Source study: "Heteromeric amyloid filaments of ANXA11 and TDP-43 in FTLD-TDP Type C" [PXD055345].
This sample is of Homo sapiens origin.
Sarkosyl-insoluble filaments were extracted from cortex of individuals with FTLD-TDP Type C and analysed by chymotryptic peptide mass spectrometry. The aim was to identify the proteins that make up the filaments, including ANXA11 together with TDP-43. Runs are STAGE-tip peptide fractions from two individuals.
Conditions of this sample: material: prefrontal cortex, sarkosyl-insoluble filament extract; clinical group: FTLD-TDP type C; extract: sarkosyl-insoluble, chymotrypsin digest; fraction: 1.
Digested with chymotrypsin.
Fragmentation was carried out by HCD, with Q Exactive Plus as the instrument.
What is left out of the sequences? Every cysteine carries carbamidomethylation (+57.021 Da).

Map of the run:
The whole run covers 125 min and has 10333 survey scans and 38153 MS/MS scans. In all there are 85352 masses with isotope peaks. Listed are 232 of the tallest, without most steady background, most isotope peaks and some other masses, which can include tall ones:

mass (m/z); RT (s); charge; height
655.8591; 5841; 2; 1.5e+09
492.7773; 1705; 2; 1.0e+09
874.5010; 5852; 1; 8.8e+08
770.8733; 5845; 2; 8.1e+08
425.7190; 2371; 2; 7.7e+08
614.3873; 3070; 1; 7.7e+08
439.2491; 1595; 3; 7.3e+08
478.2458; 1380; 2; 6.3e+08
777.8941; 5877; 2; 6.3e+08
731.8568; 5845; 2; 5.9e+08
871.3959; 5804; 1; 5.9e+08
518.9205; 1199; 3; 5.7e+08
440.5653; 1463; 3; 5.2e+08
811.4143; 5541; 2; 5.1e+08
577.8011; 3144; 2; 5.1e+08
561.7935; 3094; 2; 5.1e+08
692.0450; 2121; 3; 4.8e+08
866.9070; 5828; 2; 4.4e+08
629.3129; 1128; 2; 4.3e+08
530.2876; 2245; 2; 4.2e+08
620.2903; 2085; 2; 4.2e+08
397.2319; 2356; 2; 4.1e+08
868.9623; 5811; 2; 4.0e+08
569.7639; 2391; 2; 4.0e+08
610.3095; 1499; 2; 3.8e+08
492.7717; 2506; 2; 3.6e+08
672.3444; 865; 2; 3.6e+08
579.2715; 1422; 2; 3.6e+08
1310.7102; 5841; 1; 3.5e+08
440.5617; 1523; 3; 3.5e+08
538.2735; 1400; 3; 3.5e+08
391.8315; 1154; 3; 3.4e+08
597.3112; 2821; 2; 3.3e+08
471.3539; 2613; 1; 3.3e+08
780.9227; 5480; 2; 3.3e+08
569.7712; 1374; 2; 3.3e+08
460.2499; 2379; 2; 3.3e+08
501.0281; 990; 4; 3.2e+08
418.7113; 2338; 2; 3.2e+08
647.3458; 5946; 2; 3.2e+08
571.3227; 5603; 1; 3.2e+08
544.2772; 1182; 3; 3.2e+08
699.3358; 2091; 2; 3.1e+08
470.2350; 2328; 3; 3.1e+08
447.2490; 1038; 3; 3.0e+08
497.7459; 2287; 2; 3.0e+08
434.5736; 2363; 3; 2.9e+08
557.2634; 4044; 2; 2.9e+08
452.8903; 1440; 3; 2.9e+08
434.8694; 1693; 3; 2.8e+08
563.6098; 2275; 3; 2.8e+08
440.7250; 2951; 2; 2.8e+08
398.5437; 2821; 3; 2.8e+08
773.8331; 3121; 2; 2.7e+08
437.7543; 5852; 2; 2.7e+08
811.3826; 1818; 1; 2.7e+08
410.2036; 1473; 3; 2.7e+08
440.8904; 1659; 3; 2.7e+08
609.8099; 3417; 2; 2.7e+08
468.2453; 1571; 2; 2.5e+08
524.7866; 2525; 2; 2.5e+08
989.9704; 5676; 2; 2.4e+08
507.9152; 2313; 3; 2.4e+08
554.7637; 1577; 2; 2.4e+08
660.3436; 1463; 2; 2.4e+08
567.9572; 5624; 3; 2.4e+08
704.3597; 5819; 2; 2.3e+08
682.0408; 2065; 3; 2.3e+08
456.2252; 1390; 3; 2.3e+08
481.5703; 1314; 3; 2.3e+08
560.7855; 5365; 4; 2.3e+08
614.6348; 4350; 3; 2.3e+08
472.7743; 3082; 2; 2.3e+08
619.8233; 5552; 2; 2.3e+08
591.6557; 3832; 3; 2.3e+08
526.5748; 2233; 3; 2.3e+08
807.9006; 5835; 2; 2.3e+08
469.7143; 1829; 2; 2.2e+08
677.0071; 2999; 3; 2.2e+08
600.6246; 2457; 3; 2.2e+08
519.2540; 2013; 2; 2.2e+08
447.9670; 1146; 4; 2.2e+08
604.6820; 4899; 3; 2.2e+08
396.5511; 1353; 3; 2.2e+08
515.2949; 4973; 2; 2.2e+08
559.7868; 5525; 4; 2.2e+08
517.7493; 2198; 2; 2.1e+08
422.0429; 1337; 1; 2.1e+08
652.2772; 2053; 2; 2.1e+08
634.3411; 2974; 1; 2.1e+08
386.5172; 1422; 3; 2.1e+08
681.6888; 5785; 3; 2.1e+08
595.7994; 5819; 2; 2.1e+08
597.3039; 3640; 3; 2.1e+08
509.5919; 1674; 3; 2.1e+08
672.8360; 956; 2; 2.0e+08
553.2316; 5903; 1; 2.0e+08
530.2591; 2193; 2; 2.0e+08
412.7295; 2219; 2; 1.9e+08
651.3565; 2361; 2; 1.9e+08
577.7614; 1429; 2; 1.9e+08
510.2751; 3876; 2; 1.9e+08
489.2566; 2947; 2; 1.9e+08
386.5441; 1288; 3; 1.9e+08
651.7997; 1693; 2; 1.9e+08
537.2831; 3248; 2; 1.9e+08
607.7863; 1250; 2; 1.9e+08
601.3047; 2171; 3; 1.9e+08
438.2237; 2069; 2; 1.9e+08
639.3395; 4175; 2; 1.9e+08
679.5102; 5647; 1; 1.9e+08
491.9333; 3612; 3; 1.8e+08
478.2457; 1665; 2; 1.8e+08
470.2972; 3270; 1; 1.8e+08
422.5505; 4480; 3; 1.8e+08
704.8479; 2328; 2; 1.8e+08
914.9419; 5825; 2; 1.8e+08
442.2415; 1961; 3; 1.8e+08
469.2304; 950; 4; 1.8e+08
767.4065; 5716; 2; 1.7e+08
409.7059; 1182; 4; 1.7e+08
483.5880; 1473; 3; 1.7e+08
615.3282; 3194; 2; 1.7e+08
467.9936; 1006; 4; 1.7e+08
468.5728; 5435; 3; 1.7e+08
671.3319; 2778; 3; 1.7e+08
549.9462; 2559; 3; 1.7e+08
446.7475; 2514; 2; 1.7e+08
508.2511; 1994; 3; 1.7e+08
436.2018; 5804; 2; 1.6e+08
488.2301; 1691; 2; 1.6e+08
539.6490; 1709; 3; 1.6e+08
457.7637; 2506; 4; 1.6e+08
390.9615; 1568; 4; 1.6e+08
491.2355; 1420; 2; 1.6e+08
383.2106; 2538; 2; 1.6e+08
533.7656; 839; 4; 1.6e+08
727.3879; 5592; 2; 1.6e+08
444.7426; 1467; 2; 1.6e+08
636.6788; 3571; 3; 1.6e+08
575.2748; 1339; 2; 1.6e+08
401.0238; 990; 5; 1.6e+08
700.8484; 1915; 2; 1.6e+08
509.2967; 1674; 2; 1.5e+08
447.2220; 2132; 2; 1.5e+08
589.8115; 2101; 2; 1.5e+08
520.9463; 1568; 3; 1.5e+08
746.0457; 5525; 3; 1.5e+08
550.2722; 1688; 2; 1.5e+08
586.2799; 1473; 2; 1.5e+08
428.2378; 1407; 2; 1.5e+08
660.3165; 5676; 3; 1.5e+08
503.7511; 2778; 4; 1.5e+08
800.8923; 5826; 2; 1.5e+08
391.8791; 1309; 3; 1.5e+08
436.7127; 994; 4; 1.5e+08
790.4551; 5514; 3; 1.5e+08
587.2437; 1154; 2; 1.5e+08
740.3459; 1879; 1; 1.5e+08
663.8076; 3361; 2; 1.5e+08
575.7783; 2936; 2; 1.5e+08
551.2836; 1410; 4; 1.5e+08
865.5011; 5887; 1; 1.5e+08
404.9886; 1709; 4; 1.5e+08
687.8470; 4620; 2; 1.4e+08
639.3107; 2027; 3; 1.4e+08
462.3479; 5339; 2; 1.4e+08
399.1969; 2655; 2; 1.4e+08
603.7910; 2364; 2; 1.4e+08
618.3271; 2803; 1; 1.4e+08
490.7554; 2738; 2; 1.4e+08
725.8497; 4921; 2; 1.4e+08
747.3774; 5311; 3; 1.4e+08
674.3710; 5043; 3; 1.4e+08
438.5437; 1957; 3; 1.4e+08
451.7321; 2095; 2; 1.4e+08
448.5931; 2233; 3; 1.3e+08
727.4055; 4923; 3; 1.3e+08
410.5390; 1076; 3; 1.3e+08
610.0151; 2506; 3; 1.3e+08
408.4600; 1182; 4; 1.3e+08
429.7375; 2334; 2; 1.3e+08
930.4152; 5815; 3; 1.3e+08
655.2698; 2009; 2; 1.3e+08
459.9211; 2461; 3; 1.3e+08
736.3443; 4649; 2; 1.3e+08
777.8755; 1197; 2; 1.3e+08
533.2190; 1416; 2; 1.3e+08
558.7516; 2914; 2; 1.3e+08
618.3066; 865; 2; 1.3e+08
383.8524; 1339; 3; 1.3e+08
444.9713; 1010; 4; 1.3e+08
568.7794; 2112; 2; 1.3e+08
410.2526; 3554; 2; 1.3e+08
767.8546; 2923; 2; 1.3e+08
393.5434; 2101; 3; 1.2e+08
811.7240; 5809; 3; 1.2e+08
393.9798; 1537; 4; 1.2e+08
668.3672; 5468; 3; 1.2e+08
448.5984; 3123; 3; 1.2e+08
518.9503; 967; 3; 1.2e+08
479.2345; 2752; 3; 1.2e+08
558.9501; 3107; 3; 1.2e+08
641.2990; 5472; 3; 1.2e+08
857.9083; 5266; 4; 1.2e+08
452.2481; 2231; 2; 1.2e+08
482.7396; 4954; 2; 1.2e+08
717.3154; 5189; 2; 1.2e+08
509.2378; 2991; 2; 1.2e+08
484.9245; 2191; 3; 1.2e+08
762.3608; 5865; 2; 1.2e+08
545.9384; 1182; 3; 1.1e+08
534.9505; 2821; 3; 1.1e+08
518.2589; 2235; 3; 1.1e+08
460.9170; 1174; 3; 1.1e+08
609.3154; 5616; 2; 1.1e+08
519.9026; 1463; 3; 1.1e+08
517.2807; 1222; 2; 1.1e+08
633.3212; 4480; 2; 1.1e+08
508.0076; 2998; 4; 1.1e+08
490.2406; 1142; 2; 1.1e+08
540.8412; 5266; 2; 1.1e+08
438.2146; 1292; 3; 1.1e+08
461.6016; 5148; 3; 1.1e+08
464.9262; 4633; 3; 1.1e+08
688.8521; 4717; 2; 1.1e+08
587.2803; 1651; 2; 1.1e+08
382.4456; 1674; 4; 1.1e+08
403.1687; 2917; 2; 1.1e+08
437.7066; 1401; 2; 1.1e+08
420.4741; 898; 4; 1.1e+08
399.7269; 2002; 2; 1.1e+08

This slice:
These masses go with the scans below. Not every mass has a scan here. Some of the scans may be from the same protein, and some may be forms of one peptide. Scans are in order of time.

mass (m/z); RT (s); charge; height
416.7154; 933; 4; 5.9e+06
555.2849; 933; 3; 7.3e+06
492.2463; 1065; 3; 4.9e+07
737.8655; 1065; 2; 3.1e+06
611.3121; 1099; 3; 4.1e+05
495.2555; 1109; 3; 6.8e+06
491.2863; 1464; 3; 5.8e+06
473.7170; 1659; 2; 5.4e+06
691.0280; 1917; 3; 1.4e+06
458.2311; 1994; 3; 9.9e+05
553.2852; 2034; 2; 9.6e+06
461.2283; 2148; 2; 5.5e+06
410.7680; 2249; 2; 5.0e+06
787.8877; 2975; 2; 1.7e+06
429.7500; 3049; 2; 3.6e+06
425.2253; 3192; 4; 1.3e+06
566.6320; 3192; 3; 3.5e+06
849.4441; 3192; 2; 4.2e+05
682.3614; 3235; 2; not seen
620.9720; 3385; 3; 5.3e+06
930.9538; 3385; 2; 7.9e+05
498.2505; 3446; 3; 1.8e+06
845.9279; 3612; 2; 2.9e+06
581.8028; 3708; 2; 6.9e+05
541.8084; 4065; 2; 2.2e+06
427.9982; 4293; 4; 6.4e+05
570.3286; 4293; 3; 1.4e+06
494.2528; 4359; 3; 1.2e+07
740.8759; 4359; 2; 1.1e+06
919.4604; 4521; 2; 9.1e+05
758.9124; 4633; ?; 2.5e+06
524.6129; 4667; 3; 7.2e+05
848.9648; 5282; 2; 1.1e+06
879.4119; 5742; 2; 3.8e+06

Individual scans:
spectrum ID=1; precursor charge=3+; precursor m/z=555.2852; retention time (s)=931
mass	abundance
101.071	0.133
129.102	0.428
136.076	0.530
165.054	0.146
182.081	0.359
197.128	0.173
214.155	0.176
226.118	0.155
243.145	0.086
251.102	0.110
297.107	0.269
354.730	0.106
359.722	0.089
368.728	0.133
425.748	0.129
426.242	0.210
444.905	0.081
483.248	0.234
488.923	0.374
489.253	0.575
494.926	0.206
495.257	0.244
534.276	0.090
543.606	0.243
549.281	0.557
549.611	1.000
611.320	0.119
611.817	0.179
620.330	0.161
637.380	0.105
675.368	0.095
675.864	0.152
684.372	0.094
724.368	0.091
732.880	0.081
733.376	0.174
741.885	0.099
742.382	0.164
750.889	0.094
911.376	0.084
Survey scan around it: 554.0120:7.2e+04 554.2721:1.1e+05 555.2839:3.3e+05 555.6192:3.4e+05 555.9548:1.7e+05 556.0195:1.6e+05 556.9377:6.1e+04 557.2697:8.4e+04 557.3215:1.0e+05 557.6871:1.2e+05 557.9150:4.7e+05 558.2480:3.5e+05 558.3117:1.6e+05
Peaks accounted for: 182.081 [y1]; 297.107 [y2]; 911.376 [y7]; 620.330 [b10^2+]; 684.372 [b11^2+]; 741.885 [b12^2+]; 637.380 [b5-NH3]; 368.728 [b6-NH3^2+]; 425.748 [b7-H2O^2+]; 426.242 [b7-NH3^2+]; 611.320 [b10-H2O^2+]; 611.817 [b10-NH3^2+]; 675.368 [b11-H2O^2+]; 675.864 [b11-NH3^2+]; 732.880 [b12-H2O^2+]; 733.376 [b12-NH3^2+]; 101.071 [a1]; 214.155 [a2]; 549.281 [parent-H2O^3+]; 549.611 [parent-NH3^3+]; 243.145 [internal NK]; 136.076 [imm(Y)]; 742.382 [b12^2+ iso1]
Plausible peptides: {"QLQRKVDEQNKDY": 0.85, "another sequence or form": 0.15}

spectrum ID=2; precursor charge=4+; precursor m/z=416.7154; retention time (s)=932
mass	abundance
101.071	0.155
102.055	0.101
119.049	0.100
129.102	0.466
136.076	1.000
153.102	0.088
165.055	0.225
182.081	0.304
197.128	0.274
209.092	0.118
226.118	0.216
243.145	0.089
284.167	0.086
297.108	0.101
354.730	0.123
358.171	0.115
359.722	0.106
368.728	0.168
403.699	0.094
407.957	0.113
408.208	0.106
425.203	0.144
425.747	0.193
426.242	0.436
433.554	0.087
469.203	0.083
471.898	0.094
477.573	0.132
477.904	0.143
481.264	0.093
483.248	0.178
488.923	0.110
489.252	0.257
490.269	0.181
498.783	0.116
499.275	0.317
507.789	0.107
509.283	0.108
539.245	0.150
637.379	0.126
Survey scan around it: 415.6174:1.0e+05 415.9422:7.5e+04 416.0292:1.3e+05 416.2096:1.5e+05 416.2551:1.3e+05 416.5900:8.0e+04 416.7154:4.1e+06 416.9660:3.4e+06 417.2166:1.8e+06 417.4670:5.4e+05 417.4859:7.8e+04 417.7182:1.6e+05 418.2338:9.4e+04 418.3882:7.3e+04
Peaks accounted for: 182.081 [y1]; 297.108 [y2]; 425.203 [y3]; 539.245 [y4]; 499.275 [b8^2+]; 509.283 [b4-NH3]; 637.379 [b5-NH3]; 368.728 [b6-NH3^2+]; 425.747 [b7-H2O^2+]; 426.242 [b7-NH3^2+]; 490.269 [b8-H2O^2+]; 101.071 [a1]; 243.145 [internal NK]; 358.171 [internal NKD]; 102.055 [imm(E)]; 136.076 [imm(Y)]
Plausible peptides: {"QLQRKVDEQNKDY": 0.90}

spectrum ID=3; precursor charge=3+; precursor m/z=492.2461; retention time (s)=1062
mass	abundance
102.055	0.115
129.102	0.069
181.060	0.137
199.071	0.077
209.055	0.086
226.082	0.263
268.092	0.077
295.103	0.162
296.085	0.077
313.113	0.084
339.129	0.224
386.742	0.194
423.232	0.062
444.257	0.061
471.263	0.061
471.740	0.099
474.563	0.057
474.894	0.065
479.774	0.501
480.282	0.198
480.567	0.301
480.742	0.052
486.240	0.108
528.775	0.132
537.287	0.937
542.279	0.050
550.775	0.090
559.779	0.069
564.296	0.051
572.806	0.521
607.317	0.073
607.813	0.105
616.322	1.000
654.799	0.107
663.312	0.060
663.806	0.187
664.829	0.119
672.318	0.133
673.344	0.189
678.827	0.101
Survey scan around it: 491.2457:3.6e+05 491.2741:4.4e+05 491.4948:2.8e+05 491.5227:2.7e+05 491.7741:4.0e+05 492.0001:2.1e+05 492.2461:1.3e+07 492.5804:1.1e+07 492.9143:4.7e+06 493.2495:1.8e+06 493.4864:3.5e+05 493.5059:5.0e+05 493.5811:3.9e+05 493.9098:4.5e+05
Peaks accounted for: 386.742 [y6^2+]; 444.257 [y7^2+]; 479.774 [y8^2+]; 537.287 [y9^2+]; 572.806 [y10^2+]; 616.322 [y11^2+]; 673.344 [y12^2+]; 672.318 [b12^2+]; 471.263 [y8-NH3^2+]; 528.775 [y9-NH3^2+]; 564.296 [y10-NH3^2+]; 607.317 [y11-H2O^2+]; 607.813 [y11-NH3^2+]; 664.829 [y12-NH3^2+]; 226.082 [b2-H2O]; 313.113 [b3-H2O]; 663.312 [b12-H2O^2+]; 663.806 [b12-NH3^2+]; 102.055 [a1]; 486.240 [parent-H2O^3+]
Plausible peptides: {"ENSADADRAREKL": 0.99}

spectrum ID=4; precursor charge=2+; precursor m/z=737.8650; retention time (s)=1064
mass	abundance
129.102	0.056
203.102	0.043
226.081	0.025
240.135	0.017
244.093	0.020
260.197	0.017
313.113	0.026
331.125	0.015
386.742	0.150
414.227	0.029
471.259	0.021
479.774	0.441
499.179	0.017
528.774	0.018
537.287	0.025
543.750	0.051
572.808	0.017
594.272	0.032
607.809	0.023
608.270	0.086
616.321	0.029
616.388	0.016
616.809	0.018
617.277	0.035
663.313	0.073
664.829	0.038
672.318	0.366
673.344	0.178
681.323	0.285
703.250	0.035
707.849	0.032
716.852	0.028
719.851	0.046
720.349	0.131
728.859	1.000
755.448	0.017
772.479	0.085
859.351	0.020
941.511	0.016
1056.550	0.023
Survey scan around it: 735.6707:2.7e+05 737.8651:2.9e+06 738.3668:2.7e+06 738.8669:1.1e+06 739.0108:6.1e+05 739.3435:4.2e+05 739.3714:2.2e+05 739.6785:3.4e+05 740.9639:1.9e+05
The same neutral mass as scan 3, in a different charge state and at about the same time. The peaks in common include scan 3's b12^2+, y6^2+, y8^2+, y9^2+, y10^2+, y11^2+ and y12^2+.
Peaks accounted for: 260.197 [y2]; 772.479 [y6]; 386.742 [y6^2+]; 479.774 [y8^2+]; 537.287 [y9^2+]; 572.808 [y10^2+]; 616.321 [y11^2+]; 673.344 [y12^2+]; 244.093 [b2]; 331.125 [b3]; 703.250 [b7]; 859.351 [b8]; 543.750 [b10^2+]; 608.270 [b11^2+]; 672.318 [b12^2+]; 755.448 [y6-NH3]; 941.511 [y8-NH3]; 471.259 [y8-NH3^2+]; 1056.550 [y9-NH3]; 528.774 [y9-NH3^2+]; 607.809 [y11-NH3^2+]; 664.829 [y12-NH3^2+]; 226.081 [b2-H2O]; 313.113 [b3-H2O]; 499.179 [b5-H2O]; 663.313 [b12-H2O^2+]; 728.859 [parent-H2O^2+]
Plausible peptides: {"ENSADADRAREKL": 0.99}

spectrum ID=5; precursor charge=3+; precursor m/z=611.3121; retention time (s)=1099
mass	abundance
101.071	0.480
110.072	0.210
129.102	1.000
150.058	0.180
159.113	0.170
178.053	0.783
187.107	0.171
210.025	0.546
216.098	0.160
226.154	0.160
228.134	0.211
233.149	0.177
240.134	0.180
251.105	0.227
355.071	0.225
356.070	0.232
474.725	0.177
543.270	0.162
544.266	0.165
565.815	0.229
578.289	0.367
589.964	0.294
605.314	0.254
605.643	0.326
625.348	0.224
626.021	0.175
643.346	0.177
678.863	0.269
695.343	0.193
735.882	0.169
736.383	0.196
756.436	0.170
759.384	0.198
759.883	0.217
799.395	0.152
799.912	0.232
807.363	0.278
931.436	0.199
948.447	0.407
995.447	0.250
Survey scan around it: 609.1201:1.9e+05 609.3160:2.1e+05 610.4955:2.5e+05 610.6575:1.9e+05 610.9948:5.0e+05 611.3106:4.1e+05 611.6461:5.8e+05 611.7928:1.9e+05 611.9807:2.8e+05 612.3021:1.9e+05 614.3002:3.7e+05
Peaks accounted for: 150.058 [y1]; 251.105 [y2]; 948.447 [y8]; 474.725 [y8^2+]; 695.343 [y12^2+]; 759.384 [y13^2+]; 578.289 [y15^3+]; 187.107 [b2]; 643.346 [b6]; 756.436 [b7]; 159.113 [a2]; 605.314 [parent-H2O^3+]; 605.643 [parent-NH3^3+]; 101.071 [imm(Q)]; 759.883 [y13^2+ iso1]
Plausible peptides: {"VSQKEAIQPKDDKNTM": 0.99}

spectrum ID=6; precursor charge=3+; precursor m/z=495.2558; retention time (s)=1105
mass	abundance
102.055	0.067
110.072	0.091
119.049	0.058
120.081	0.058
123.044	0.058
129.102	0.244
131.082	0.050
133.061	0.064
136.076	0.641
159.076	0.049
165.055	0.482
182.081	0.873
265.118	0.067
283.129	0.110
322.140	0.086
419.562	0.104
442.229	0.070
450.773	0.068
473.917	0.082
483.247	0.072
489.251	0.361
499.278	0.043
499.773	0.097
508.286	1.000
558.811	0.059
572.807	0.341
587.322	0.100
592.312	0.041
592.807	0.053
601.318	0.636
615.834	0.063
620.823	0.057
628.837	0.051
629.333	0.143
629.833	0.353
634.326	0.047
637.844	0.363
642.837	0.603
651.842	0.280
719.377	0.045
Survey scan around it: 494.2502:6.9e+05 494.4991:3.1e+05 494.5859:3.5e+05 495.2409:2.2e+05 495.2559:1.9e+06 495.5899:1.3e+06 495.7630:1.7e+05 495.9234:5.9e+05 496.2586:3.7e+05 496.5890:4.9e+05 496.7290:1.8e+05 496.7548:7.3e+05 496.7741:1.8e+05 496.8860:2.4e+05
Peaks accounted for: 182.081 [y1]; 283.129 [y2]; 450.773 [b8^2+]; 508.286 [b9^2+]; 572.807 [b10^2+]; 601.318 [b11^2+]; 651.842 [b12^2+]; 265.118 [y2-H2O]; 322.140 [y3-H2O]; 499.278 [b9-H2O^2+]; 499.773 [b9-NH3^2+]; 592.312 [b11-H2O^2+]; 592.807 [b11-NH3^2+]; 642.837 [b12-H2O^2+]; 489.251 [parent-H2O^3+]; 131.082 [internal GT-CO]; 159.076 [internal GT]; 102.055 [imm(E)]; 136.076 [imm(Y)]
Plausible peptides: {"RKRTSSIADEGTY": 0.90}

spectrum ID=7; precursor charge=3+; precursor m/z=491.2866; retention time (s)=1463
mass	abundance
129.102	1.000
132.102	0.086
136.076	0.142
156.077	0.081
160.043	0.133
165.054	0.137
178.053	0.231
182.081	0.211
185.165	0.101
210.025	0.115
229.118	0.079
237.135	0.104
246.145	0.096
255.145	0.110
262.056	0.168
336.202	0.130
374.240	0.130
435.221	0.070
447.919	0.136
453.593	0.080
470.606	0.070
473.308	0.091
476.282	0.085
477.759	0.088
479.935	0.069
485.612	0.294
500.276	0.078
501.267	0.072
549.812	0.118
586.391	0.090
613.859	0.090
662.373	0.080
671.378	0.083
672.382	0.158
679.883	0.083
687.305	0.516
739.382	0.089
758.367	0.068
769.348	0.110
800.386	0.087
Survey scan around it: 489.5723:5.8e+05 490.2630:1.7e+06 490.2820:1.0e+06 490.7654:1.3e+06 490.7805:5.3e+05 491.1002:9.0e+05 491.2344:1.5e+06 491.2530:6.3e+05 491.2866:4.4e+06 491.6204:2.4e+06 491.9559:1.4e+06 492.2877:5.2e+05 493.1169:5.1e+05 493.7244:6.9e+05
Peaks accounted for: 132.102 [y1]; 246.145 [y2]; 374.240 [y3]; 473.308 [y4]; 586.391 [y5]; 672.382 [y11^2+]; 129.102 [b2^2+]; 501.267 [b4]; 758.367 [b6]; 500.276 [b8^2+]; 549.812 [b9^2+]; 613.859 [b10^2+]; 229.118 [y2-NH3]; 435.221 [b7-NH3^2+]; 662.373 [b11-NH3^2+]; 485.612 [parent-NH3^3+]
Plausible peptides: {"KKEDEQKLVKNL": 0.99}

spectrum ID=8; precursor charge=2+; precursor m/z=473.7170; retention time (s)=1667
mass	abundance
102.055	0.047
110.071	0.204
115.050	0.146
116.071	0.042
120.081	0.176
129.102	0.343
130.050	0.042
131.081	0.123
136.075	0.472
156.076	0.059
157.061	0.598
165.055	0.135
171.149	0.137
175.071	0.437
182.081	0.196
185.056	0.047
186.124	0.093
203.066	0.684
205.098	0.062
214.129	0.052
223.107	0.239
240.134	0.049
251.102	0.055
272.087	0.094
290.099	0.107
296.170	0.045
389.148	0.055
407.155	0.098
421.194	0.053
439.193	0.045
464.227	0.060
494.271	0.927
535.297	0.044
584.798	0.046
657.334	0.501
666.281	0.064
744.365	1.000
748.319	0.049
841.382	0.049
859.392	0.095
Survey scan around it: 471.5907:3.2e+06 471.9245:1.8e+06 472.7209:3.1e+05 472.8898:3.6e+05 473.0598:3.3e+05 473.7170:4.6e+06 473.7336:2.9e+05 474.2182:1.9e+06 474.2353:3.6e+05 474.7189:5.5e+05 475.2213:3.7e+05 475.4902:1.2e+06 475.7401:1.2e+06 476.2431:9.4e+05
Peaks accounted for: 182.081 [y1]; 494.271 [y4]; 657.334 [y5]; 744.365 [y6]; 859.392 [y7]; 203.066 [b2]; 290.099 [b3]; 666.281 [b6]; 841.382 [y7-H2O]; 421.194 [y7-H2O^2+]; 185.056 [b2-H2O]; 272.087 [b3-H2O]; 748.319 [b7-NH3]; 175.071 [a2]; 214.129 [internal GR]; 223.107 [internal SY-CO]; 251.102 [internal SY]; 464.227 [internal SYGR]; 136.075 [imm(Y)]
Plausible peptides: {"SDSYGRVY": 0.99}

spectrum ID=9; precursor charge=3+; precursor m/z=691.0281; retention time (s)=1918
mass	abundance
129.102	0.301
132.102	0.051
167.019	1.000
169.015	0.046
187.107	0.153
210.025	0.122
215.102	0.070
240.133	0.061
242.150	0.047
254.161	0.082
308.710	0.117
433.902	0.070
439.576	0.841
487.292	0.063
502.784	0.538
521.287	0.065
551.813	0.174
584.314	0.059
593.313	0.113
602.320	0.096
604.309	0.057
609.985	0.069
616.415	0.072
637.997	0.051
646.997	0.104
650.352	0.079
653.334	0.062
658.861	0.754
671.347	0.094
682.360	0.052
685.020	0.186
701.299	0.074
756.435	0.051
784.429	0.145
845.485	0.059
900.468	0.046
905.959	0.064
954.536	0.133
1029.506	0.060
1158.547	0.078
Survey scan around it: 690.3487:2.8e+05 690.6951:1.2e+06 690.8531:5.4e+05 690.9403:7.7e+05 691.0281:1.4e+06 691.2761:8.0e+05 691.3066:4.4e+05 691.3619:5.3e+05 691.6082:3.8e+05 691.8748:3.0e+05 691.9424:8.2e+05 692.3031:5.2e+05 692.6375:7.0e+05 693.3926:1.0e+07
Peaks accounted for: 132.102 [y1]; 900.468 [y7]; 1029.506 [y8]; 1158.547 [y9]; 584.314 [b5]; 671.347 [b6]; 784.429 [b7]; 521.287 [b9^2+]; 905.959 [b15^2+]; 242.150 [y2-H2O]; 653.334 [b6-H2O]; 756.435 [a7]; 685.020 [parent-NH3^3+]
Plausible peptides: {"RGEIQSLKEENNRQQQL at M+1": 0.90}

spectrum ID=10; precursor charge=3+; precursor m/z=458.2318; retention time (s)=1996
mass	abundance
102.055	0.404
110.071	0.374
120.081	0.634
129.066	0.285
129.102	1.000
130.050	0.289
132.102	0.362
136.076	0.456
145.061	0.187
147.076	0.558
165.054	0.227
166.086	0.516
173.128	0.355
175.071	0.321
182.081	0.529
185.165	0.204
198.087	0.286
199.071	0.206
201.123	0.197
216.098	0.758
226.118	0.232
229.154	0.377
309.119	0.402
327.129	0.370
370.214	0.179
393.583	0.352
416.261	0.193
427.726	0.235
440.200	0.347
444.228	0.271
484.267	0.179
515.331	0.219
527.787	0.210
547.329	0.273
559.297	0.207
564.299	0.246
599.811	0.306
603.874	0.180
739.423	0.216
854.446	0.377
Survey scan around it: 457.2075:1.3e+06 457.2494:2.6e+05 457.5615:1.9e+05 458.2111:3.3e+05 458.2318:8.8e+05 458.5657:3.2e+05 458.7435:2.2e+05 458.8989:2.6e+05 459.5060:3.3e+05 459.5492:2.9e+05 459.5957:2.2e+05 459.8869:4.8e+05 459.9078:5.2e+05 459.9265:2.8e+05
Peaks accounted for: 132.102 [y1]; 416.261 [y3]; 515.331 [y4]; 739.423 [y6]; 370.214 [y6^2+]; 854.446 [y7]; 427.726 [y7^2+]; 484.267 [y8^2+]; 527.787 [y9^2+]; 599.811 [y11^2+]; 175.071 [b2]; 147.076 [a2]; 110.071 [imm(H)]
Plausible peptides: {"SSGSSIDSHVQRL": 0.99}

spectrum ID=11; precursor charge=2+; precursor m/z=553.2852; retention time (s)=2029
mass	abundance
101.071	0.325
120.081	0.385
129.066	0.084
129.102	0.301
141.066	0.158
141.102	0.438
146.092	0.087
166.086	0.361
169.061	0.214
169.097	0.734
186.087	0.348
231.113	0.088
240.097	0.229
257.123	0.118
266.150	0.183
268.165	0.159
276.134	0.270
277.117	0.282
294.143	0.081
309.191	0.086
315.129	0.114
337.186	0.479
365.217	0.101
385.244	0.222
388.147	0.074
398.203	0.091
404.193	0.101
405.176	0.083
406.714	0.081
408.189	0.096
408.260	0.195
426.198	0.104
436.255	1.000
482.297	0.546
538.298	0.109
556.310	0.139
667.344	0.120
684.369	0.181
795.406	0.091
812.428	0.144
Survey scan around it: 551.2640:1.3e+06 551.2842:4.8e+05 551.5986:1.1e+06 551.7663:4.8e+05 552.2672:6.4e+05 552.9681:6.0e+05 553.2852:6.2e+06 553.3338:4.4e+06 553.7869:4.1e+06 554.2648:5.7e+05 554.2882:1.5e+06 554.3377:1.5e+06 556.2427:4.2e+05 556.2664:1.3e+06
Peaks accounted for: 166.086 [y1]; 294.143 [y2]; 186.087 [b2]; 315.129 [b3]; 556.310 [b5]; 684.369 [b6]; 812.428 [b7]; 406.714 [b7^2+]; 276.134 [y2-H2O]; 277.117 [y2-NH3]; 404.193 [y3-H2O]; 405.176 [y3-NH3]; 169.061 [b2-NH3]; 426.198 [b4-NH3]; 538.298 [b5-H2O]; 667.344 [b6-NH3]; 795.406 [b7-NH3]; 398.203 [b7-NH3^2+]; 101.071 [imm(Q)]; 120.081 [imm(F)]
Plausible peptides: {"ANEKLQQQF": 0.99}

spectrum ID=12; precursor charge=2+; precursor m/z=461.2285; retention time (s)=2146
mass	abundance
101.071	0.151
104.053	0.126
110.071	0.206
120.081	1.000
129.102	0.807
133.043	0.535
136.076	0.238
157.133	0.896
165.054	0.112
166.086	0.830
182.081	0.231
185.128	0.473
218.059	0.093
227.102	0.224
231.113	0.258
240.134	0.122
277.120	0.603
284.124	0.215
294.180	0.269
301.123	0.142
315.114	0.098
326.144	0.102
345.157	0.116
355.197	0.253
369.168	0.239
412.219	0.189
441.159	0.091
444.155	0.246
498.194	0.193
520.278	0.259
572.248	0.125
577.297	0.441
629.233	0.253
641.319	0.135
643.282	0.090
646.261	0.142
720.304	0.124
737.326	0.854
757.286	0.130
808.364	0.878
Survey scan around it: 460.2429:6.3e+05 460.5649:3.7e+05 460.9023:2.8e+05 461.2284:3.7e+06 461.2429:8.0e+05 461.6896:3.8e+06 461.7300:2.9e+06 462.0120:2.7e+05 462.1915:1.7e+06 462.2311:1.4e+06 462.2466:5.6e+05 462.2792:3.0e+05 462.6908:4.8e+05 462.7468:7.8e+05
Peaks accounted for: 166.086 [y1]; 294.180 [y2]; 520.278 [y4]; 577.297 [y5]; 737.326 [y6]; 369.168 [y6^2+]; 808.364 [y7]; 185.128 [b2]; 345.157 [b3]; 720.304 [y6-NH3]; 157.133 [a2]; 218.059 [internal CG]; 227.102 [internal PE]; 284.124 [internal GPE]; 315.114 [internal CGP]; 355.197 [internal PEK]; 412.219 [internal GPEK]; 444.155 [internal CGPE]; 120.081 [imm(F)]; 133.043 [imm(C(cam))]
Plausible peptides: {"IACGPEKF": 0.99}

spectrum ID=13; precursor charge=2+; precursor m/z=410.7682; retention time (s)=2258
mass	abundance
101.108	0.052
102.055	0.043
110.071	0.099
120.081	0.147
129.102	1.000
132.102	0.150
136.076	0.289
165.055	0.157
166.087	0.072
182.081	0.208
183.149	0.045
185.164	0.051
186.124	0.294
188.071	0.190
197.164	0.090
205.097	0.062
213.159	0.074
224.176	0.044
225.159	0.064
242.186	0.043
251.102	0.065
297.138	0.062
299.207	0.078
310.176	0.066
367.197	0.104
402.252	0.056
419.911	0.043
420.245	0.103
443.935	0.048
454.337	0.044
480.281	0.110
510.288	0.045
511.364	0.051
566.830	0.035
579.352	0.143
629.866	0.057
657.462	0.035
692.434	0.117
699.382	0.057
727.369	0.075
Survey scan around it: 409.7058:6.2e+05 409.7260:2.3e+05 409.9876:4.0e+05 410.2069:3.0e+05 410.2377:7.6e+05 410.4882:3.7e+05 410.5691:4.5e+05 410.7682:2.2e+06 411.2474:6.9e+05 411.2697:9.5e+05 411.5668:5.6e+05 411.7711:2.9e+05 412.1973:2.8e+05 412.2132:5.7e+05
Peaks accounted for: 182.081 [y1]; 310.176 [y2]; 367.197 [y3]; 480.281 [y4]; 579.352 [y5]; 692.434 [y6]; 242.186 [b2]; 454.337 [b4]; 511.364 [b5]; 224.176 [b2-H2O]; 225.159 [b2-NH3]; 101.108 [a1]; 402.252 [parent-NH3^2+]; 299.207 [internal LGK]; 136.076 [imm(Y)]
Plausible peptides: {"KLVLGKY": 0.90}

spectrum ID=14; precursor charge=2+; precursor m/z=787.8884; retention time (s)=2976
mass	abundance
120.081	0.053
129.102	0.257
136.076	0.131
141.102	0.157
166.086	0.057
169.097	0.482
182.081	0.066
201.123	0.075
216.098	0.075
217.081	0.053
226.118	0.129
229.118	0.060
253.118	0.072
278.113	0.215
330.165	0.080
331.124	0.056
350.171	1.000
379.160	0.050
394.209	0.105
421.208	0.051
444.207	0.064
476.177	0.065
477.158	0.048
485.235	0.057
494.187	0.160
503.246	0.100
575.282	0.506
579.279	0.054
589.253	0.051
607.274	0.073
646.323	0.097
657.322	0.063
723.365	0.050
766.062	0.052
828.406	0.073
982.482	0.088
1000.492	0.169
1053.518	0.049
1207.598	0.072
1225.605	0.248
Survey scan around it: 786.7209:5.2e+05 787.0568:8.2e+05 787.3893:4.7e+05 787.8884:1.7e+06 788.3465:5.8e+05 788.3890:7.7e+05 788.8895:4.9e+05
Peaks accounted for: 182.081 [y1]; 253.118 [y2]; 350.171 [y3]; 421.208 [y4]; 575.282 [y6]; 646.323 [y7]; 217.081 [b2]; 503.246 [b5]; 828.406 [b8]; 1000.492 [b10]; 1225.605 [b13]; 485.235 [b5-H2O]; 982.482 [b10-H2O]; 1207.598 [b13-H2O]; 141.102 [internal AP-CO]; 169.097 [internal AP]; 201.123 [internal VT]; 226.118 [internal APG]; 229.118 [internal EV]; 330.165 [internal EVT]; 394.209 [internal PGAPA]; 136.076 [imm(Y)]
Plausible peptides: {"SEKSAPEVTAPGAPAY": 0.99}

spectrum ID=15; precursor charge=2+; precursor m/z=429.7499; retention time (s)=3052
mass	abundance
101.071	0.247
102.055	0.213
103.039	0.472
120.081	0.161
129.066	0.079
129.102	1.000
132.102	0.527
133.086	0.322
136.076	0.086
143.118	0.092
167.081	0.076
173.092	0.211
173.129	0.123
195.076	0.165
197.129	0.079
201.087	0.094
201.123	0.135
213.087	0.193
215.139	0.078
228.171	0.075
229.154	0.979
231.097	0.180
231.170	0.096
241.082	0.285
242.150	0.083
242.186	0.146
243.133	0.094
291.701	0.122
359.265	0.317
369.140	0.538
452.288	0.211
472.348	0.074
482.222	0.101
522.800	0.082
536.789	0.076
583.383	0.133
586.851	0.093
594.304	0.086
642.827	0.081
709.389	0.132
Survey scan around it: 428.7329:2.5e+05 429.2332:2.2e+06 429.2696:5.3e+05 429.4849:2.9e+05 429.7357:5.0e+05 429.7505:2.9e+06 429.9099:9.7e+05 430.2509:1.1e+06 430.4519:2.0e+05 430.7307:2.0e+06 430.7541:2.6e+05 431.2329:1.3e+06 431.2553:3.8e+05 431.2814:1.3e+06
Peaks accounted for: 132.102 [y1]; 231.170 [y2]; 359.265 [y3]; 472.348 [y4]; 583.383 [y5-NH3]; 241.082 [b2-H2O]; 369.140 [b3-H2O]; 482.222 [b4-H2O]; 709.389 [b6-H2O]; 102.055 [a1]; 231.097 [a2]; 101.071 [imm(Q)]
Plausible peptides: {"EEQIKVL": 0.98}

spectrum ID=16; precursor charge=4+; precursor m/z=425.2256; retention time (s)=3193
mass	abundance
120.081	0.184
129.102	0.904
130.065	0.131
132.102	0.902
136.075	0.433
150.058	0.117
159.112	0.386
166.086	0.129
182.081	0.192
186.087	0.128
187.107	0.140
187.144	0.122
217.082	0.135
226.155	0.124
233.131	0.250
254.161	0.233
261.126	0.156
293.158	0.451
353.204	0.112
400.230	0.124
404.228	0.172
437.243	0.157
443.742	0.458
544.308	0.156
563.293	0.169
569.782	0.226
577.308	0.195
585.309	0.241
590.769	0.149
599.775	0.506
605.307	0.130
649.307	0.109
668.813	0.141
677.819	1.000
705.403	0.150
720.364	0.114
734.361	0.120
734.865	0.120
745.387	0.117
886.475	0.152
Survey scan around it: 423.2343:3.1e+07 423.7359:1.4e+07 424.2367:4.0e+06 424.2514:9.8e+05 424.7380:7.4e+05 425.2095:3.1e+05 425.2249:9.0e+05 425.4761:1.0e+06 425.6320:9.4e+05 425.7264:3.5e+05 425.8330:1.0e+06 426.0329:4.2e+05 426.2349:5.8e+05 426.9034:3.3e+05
Peaks accounted for: 132.102 [y1]; 217.082 [b2]; 599.775 [b11^2+]; 649.307 [b12^2+]; 677.819 [b13^2+]; 734.361 [b14^2+]; 590.769 [b11-H2O^2+]; 668.813 [b13-H2O^2+]; 734.865 [b14^2+ iso1]
Plausible peptides: {"TDAKTRSHADDVGLVL": 0.90}

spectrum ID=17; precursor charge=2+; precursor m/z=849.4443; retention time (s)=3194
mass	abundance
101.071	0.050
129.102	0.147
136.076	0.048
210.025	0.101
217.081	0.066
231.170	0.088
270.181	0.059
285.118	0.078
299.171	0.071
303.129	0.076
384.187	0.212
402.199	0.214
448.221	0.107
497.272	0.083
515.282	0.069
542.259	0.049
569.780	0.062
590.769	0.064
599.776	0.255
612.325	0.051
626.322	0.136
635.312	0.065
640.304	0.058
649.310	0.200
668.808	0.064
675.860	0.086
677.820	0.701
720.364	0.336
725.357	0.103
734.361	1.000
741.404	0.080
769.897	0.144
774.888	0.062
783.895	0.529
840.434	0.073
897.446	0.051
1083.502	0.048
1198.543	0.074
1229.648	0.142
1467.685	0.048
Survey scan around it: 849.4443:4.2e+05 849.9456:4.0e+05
The same neutral mass as scan 16, at another charge and at about the same time. Shared peaks include that scan's b2, b11^2+, b12^2+, b13^2+ and b14^2+.
Peaks accounted for: 231.170 [y2]; 741.404 [y14^2+]; 217.081 [b2]; 897.446 [b8]; 542.259 [b10^2+]; 1198.543 [b11]; 599.776 [b11^2+]; 649.310 [b12^2+]; 677.820 [b13^2+]; 734.361 [b14^2+]; 783.895 [b15^2+]; 590.769 [b11-H2O^2+]; 640.304 [b12-H2O^2+]; 668.808 [b13-H2O^2+]; 725.357 [b14-H2O^2+]; 774.888 [b15-H2O^2+]; 840.434 [parent-H2O^2+]; 270.181 [internal VGL]
Plausible peptides: {"TDAKTRSHADDVGLVL": 0.99}

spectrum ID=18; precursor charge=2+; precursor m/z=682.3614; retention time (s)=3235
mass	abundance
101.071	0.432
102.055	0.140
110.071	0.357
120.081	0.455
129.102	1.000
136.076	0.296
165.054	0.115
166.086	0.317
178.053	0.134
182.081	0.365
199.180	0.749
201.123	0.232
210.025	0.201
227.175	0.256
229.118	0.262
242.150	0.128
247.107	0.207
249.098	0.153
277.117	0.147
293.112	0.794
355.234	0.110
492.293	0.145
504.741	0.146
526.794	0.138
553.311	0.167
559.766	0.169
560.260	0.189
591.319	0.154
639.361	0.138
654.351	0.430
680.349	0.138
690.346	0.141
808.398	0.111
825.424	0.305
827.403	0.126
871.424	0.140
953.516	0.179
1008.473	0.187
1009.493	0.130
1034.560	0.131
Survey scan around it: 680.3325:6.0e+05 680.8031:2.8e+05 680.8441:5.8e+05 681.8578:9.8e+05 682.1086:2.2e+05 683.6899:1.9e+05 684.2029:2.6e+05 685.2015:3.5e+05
Peaks accounted for: 182.081 [y1]; 871.424 [y7]; 1008.473 [y8]; 504.741 [y8^2+]; 227.175 [b2]; 355.234 [b3]; 492.293 [b4]; 639.361 [b5]; 825.424 [b7]; 953.516 [b8]; 526.794 [b9^2+]; 591.319 [b10^2+]; 293.112 [y2-H2O]; 559.766 [y9-H2O^2+]; 560.260 [y9-NH3^2+]; 808.398 [b7-NH3]; 199.180 [a2]; 201.123 [internal VE-CO]; 229.118 [internal VE]; 242.150 [internal IQ]; 101.071 [imm(Q)]; 102.055 [imm(E)]; 110.071 [imm(H)]; 120.081 [imm(F)]; 136.076 [imm(Y)]
Plausible peptides: {"IIQHFADKVEY at M+1": 0.90}

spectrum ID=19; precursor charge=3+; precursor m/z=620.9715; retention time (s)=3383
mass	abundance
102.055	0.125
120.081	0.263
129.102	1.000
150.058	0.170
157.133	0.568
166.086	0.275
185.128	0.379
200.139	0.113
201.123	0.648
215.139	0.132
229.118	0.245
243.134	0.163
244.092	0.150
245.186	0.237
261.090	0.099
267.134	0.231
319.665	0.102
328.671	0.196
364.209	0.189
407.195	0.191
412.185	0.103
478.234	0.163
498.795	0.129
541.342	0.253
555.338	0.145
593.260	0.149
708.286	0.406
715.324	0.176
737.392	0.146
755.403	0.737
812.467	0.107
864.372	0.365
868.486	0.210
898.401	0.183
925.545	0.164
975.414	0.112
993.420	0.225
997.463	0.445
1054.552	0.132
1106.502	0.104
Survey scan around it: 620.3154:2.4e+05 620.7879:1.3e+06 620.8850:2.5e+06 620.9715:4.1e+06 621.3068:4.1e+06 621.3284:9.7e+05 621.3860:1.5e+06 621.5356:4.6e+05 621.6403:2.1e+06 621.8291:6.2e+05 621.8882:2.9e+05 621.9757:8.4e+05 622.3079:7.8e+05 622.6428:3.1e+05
Peaks accounted for: 150.058 [y1]; 407.195 [y3]; 478.234 [y4]; 593.260 [y5]; 708.286 [y6]; 864.372 [y8]; 993.420 [y9]; 1106.502 [y10]; 328.671 [b7^2+]; 755.403 [b8]; 868.486 [b9]; 1054.552 [b11]; 261.090 [y2-H2O]; 975.414 [y9-H2O]; 715.324 [y14-NH3^2+]; 319.665 [b7-H2O^2+]; 737.392 [b8-H2O]; 102.055 [imm(E)]
Plausible peptides: {"TKQGGSPVIEGVDDAKEM": 0.99}

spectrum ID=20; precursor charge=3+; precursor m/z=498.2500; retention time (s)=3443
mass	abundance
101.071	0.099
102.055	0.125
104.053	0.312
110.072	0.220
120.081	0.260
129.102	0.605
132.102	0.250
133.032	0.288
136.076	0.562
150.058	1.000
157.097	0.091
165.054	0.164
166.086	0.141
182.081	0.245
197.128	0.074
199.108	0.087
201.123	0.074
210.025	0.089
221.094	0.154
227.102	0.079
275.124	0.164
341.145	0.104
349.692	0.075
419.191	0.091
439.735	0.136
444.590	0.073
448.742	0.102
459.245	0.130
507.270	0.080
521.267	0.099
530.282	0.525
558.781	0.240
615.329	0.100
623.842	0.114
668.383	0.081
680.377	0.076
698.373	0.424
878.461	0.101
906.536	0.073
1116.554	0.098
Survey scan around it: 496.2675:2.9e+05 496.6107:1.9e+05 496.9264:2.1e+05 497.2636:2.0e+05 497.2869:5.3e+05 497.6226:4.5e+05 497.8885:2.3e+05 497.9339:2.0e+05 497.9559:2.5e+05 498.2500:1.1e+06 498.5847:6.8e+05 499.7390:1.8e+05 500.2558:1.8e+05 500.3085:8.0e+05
Peaks accounted for: 150.058 [y1]; 221.094 [y2]; 275.124 [b2]; 459.245 [b4]; 530.282 [b5]; 698.373 [b7]; 349.692 [b7^2+]; 448.742 [b9^2+]; 1116.554 [b11]; 558.781 [b11^2+]; 878.461 [b9-H2O]; 439.735 [b9-H2O^2+]; 521.267 [b10-H2O^2+]; 129.102 [internal GV-CO]; 157.097 [internal GV]; 199.108 [internal PT]; 419.191 [internal PTYG]; 104.053 [imm(M)]; 110.072 [imm(H)]; 136.076 [imm(Y)]
Plausible peptides: {"HHALAPAPTYGVGAM": 0.99}

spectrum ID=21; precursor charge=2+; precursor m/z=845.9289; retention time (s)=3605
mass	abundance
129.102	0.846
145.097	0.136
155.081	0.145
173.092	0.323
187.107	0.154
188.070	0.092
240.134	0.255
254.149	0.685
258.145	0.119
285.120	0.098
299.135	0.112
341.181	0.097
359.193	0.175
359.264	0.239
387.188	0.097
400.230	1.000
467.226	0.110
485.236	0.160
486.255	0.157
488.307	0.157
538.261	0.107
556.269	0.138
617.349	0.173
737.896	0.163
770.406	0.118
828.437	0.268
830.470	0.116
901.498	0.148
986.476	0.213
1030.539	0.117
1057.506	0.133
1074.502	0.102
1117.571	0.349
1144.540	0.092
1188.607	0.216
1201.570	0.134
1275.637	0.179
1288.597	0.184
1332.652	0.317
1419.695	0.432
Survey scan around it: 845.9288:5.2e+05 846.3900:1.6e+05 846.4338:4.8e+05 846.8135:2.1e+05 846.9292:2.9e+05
Peaks accounted for: 359.264 [y3]; 488.307 [y4]; 617.349 [y5]; 901.498 [y8]; 1030.539 [y9]; 1117.571 [y10]; 1188.607 [y11]; 1275.637 [y12]; 1332.652 [y13]; 1419.695 [y14]; 173.092 [b2]; 359.193 [b4]; 1074.502 [b12]; 155.081 [b2-H2O]; 254.149 [b3-H2O]; 341.181 [b4-H2O]; 485.236 [b6-H2O]; 556.269 [b7-H2O]; 145.097 [a2]; 187.107 [internal VS]; 240.134 [internal EK-H2O]; 258.145 [internal EK]; 387.188 [internal EEK]; 486.255 [internal VEEK]
Plausible peptides: {"ATVSGSASEANVEEKVL": 0.99}

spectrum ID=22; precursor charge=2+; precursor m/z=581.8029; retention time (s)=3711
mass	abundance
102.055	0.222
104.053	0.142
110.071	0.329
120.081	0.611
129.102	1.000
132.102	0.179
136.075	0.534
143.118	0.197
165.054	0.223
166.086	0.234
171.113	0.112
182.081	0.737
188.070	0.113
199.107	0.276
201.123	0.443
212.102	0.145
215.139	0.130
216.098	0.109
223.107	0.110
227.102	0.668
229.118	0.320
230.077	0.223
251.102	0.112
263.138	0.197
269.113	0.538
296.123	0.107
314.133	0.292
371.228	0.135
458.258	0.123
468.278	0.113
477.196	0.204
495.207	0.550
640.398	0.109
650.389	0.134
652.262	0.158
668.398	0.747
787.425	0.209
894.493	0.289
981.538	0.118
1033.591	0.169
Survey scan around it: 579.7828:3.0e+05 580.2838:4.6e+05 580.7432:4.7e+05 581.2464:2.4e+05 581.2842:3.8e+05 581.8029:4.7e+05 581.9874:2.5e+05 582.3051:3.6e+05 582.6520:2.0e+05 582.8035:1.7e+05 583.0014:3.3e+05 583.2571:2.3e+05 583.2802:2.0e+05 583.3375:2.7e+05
Peaks accounted for: 182.081 [y1]; 269.113 [y2]; 495.207 [y4]; 371.228 [b3]; 458.258 [b4]; 668.398 [b6]; 894.493 [b8]; 251.102 [y2-H2O]; 477.196 [y4-H2O]; 650.389 [b6-H2O]; 640.398 [a6]; 296.123 [internal PES-H2O]; 314.133 [internal PES]; 102.055 [imm(E)]; 136.075 [imm(Y)]
Plausible peptides: {"KELSPLPESY": 0.99}

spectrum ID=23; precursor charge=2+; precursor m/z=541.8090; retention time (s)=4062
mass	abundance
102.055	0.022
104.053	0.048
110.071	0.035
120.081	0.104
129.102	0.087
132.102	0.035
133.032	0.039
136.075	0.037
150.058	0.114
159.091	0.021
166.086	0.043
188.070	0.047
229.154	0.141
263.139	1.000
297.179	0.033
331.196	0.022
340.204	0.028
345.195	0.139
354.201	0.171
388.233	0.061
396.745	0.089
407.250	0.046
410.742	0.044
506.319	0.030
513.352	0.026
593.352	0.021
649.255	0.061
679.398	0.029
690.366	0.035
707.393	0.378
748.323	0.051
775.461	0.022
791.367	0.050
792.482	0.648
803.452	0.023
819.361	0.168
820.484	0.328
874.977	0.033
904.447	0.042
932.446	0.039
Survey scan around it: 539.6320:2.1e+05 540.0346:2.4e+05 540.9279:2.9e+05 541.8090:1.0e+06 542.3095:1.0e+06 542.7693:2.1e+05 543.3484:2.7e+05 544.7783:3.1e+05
Peaks accounted for: 166.086 [y1]; 263.139 [y2]; 407.250 [b3]; 506.319 [b4]; 593.352 [b5]; 297.179 [b5^2+]; 707.393 [b6]; 354.201 [b6^2+]; 820.484 [b7]; 410.742 [b7^2+]; 690.366 [b6-NH3]; 345.195 [b6-H2O^2+]; 803.452 [b7-NH3]; 679.398 [a6]; 792.482 [a7]; 110.071 [imm(H)]; 120.081 [imm(F)]
Plausible peptides: {"RLHVSNIPF": 0.99}

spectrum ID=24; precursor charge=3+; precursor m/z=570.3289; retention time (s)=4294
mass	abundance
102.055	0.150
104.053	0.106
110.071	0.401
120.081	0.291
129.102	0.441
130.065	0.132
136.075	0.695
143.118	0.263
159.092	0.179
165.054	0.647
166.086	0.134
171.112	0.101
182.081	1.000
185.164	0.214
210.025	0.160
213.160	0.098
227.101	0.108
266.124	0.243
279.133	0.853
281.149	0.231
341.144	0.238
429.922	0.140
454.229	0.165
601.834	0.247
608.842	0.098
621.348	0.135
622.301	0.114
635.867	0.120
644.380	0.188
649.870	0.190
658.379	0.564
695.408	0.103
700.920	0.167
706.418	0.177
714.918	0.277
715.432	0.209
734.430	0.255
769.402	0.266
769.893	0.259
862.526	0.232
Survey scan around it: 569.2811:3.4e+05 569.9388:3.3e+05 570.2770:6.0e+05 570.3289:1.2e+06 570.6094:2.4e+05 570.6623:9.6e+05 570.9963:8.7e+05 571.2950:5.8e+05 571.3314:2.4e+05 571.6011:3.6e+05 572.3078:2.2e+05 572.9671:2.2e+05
Peaks accounted for: 182.081 [y1]; 281.149 [y2]; 213.160 [b2]; 621.348 [b5]; 734.430 [b6]; 862.526 [b7]; 601.834 [b10^2+]; 658.379 [b11^2+]; 714.918 [b12^2+]; 185.164 [a2]; 227.101 [internal PE]; 341.144 [internal PEN]; 454.229 [internal PENL]; 102.055 [imm(E)]; 110.071 [imm(H)]; 136.075 [imm(Y)]
Plausible peptides: {"IVHRDIKPENLLVY": 0.99}

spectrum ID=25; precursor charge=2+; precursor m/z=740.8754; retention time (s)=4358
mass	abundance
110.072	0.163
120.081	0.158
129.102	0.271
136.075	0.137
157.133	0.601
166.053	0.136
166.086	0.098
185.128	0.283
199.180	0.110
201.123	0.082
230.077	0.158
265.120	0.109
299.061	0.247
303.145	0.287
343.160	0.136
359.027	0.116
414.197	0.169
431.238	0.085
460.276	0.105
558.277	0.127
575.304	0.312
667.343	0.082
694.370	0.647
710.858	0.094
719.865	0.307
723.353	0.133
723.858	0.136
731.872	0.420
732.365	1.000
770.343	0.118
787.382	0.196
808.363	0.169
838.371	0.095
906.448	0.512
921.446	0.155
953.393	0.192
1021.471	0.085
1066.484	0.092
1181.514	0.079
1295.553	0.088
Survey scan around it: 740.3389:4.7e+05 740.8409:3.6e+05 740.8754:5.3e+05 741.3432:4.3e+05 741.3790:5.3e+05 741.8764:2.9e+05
Peaks accounted for: 166.086 [y1]; 694.370 [y5]; 906.448 [y7]; 1021.471 [y8]; 460.276 [b3]; 575.304 [b4]; 787.382 [b6]; 558.277 [b4-NH3]; 731.872 [parent-H2O^2+]; 732.365 [parent-NH3^2+]; 120.081 [imm(F)]
Plausible peptides: {"RFRDPDLRQMF": 0.90}

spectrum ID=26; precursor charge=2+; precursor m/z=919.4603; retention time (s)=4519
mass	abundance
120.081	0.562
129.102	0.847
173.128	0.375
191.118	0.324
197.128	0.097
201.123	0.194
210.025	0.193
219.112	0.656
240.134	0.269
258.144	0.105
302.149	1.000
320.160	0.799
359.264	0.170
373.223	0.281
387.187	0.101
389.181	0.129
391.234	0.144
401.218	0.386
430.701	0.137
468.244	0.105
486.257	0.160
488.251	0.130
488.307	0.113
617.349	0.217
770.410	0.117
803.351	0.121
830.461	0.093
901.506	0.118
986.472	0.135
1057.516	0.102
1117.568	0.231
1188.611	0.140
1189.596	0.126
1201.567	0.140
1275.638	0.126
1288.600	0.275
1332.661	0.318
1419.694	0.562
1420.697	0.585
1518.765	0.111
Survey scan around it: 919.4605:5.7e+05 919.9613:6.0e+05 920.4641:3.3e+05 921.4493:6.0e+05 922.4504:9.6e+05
Compared with scan 21, the neutral mass is about 147.06 Da heavier. Recurring here: that scan's y3, y4, y5, y10, y11, y12, y13 and y14. Moved by the same mass: that scan's b2 to 320.160 (b3 here).
Peaks accounted for: 359.264 [y3]; 488.307 [y4]; 617.349 [y5]; 830.461 [y7]; 1117.568 [y10]; 1188.611 [y11]; 1275.638 [y12]; 1332.661 [y13]; 1419.694 [y14]; 1518.765 [y15]; 219.112 [b2]; 320.160 [b3]; 302.149 [b3-H2O]; 401.218 [b4-H2O]; 488.251 [b5-H2O]; 191.118 [a2]; 173.128 [internal TV-CO]; 201.123 [internal TV]; 240.134 [internal EK-H2O]; 258.144 [internal EK]; 387.187 [internal EEK]; 486.257 [internal VEEK]; 120.081 [imm(F)]; 1420.697 [y14 iso1]
Plausible peptides: {"FATVSGSASEANVEEKVL": 0.99}

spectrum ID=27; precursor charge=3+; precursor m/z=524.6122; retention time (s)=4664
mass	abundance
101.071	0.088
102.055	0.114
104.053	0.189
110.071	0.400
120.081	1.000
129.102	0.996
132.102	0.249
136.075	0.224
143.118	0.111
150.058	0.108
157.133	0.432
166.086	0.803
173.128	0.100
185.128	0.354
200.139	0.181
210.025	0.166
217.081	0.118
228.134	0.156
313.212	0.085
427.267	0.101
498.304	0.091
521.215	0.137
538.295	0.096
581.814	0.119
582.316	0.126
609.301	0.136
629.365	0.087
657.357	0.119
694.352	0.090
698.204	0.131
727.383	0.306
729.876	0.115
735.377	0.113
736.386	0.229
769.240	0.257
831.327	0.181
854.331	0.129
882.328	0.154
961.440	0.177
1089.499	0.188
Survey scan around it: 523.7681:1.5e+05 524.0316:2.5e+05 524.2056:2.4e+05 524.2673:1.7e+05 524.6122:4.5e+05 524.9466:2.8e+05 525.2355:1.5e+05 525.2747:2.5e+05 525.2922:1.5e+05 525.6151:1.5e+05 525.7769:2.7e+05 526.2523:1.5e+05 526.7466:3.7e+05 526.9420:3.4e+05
Peaks accounted for: 166.086 [y1]; 521.215 [y4]; 961.440 [y8]; 1089.499 [y10]; 609.301 [y11^2+]; 694.352 [y13^2+]; 729.876 [y14^2+]; 185.128 [b2]; 157.133 [a2]; 102.055 [imm(E)]; 104.053 [imm(M)]; 110.071 [imm(H)]; 120.081 [imm(F)]
Plausible peptides: {"IAAVKGAPETLHSMF": 0.99}

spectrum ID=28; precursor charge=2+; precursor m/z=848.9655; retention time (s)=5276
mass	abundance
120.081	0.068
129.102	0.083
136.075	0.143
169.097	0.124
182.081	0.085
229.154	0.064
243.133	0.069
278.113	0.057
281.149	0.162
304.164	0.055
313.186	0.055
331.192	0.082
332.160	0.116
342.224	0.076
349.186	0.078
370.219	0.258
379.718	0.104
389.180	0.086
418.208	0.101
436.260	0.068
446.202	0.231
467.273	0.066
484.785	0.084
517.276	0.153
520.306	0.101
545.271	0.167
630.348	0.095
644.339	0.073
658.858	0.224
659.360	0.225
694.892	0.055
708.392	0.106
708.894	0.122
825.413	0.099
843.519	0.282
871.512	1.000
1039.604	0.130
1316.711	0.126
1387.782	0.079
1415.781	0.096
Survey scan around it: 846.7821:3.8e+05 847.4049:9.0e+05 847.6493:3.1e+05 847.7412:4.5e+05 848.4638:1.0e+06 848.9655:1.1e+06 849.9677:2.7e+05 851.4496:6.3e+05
Peaks accounted for: 182.081 [y1]; 281.149 [y2]; 825.413 [y8]; 370.219 [b4]; 467.273 [b5]; 379.718 [b8^2+]; 871.512 [b9]; 436.260 [b9^2+]; 484.785 [b10^2+]; 1039.604 [b11]; 520.306 [b11^2+]; 630.348 [b13^2+]; 1316.711 [b14]; 658.858 [b14^2+]; 1415.781 [b15]; 708.392 [b15^2+]; 342.224 [a4]; 843.519 [a9]; 1387.782 [a15]; 169.097 [internal AP]; 278.113 [internal YGG]; 313.186 [internal GGVV]; 332.160 [internal PAY]; 389.180 [internal PAYG]; 446.202 [internal PAYGG]; 545.271 [internal PAYGGV]; 136.075 [imm(Y)]; 659.360 [b14^2+ iso1]; 708.894 [b15^2+ iso1]
Plausible peptides: {"RAAAPPPPIPAYGGVVY at M+1": 0.99}

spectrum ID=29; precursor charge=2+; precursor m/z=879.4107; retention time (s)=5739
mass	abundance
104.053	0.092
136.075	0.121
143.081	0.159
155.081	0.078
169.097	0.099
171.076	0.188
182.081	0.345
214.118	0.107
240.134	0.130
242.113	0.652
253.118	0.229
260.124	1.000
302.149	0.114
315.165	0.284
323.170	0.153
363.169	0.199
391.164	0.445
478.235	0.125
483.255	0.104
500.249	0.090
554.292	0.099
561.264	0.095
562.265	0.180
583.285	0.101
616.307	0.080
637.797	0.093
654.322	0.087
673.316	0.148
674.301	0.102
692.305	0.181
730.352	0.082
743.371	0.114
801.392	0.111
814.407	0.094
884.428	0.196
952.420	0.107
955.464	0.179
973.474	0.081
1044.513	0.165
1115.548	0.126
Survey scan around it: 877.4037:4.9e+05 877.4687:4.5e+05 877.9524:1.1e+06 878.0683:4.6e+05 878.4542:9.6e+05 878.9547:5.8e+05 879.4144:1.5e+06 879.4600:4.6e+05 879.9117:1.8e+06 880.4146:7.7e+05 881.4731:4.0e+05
Peaks accounted for: 182.081 [y1]; 253.118 [y2]; 260.124 [b3]; 391.164 [b4]; 692.305 [b7]; 952.420 [b9]; 171.076 [b2-H2O]; 242.113 [b3-H2O]; 674.301 [b7-H2O]; 363.169 [a4]; 143.081 [internal AA]; 155.081 [internal PG]; 169.097 [internal PA]; 214.118 [internal AAA]; 240.134 [internal PAA]; 302.149 [internal PGF]; 315.165 [internal AATA]; 483.255 [internal PAATAA]; 500.249 [internal PYPAA]; 562.265 [internal PGFPY]; 104.053 [imm(M)]; 136.075 [imm(Y)]
Plausible peptides: {"TSAMPGFPYPAATAAAAY": 0.90}

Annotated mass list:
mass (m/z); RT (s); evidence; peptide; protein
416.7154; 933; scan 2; QLQRKVDEQNKDY; MYO5A
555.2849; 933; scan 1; QLQRKVDEQNKDY; MYO5A
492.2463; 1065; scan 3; ENSADADRAREKL; RBFOX1 (or a close relative)
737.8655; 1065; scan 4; ENSADADRAREKL; RBFOX1 (or a close relative)
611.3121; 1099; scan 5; VSQKEAIQPKDDKNTM; MYO5A
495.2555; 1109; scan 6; RKRTSSIADEGTY; MYO5A
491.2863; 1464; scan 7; KKEDEQKLVKNL; MYO5A
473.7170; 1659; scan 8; SDSYGRVY; RBFOX1 (or a close relative)
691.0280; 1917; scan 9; RGEIQSLKEENNRQQQL at M+1; MYO5A
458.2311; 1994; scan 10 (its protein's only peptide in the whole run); SSGSSIDSHVQRL; SGSM2 (rests on one peptide)
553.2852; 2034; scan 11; ANEKLQQQF; MYO5A (or a close relative)
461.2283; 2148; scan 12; IACGPEKF; DCLK1 (or a close relative)
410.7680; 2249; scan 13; KLVLGKY; -
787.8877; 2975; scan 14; SEKSAPEVTAPGAPAY; MYO5A
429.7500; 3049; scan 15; EEQIKVL; MYO5A (or a close relative)
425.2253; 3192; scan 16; TDAKTRSHADDVGLVL; RBFOX1
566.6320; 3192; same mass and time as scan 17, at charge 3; TDAKTRSHADDVGLVL; RBFOX1
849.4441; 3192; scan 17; TDAKTRSHADDVGLVL; RBFOX1
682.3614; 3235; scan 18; IIQHFADKVEY at M+1; MYO5A
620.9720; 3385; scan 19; TKQGGSPVIEGVDDAKEM; MYO5A
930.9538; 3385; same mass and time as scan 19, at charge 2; TKQGGSPVIEGVDDAKEM; MYO5A
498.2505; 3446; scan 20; HHALAPAPTYGVGAM; RBFOX1
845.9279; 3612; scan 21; ATVSGSASEANVEEKVL; MYO5A
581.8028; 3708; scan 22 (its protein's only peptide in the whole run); KELSPLPESY; FITM2 (rests on one peptide)
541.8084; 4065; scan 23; RLHVSNIPF; RBFOX1 (or a close relative)
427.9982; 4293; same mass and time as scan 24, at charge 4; IVHRDIKPENLLVY; DCLK1
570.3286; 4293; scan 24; IVHRDIKPENLLVY; DCLK1
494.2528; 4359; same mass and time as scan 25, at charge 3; RFRDPDLRQMF; RBFOX1 (or a close relative)
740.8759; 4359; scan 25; RFRDPDLRQMF; RBFOX1 (or a close relative)
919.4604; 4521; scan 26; FATVSGSASEANVEEKVL; MYO5A
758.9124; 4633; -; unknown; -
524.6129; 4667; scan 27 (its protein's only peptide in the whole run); IAAVKGAPETLHSMF; ATP13A1 (rests on one peptide)
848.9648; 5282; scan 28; RAAAPPPPIPAYGGVVY at M+1; RBFOX1
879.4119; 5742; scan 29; TSAMPGFPYPAATAAAAY; RBFOX1

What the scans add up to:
- Scans 1, 2, 5, 6, 7, 9, 11, 14, 15, 18, 19, 21 and 26: 12 peptides of Unconventional myosin-Va (MYO5A, Q9Y4I1). These scans cover residues 180-197, 288-305, 457-465, 549-559, 574-580, 931-943, 1230-1245, 1274-1289, 1368-1384, 1480-1491 and 1647-1659 of its 1855 residues. 2 of the peptides could also come from a close relative.
- Scans 3, 4, 8, 16, 17, 20, 23, 25, 28 and 29: 8 peptides of RNA binding protein fox-1 homolog 1 (RBFOX1, Q9NWB1). These scans cover residues 118-137, 164-176, 250-267, 284-300, 330-337, 343-357 and 364-379 of its 397 residues. 4 of the peptides could also come from a close relative.
- Scans 12 and 24: 2 peptides of Serine/threonine-protein kinase DCLK1 (DCLK1, O15075). These scans cover residues 256-263 and 507-520 of its 740 residues. 1 of the peptides could also come from a close relative.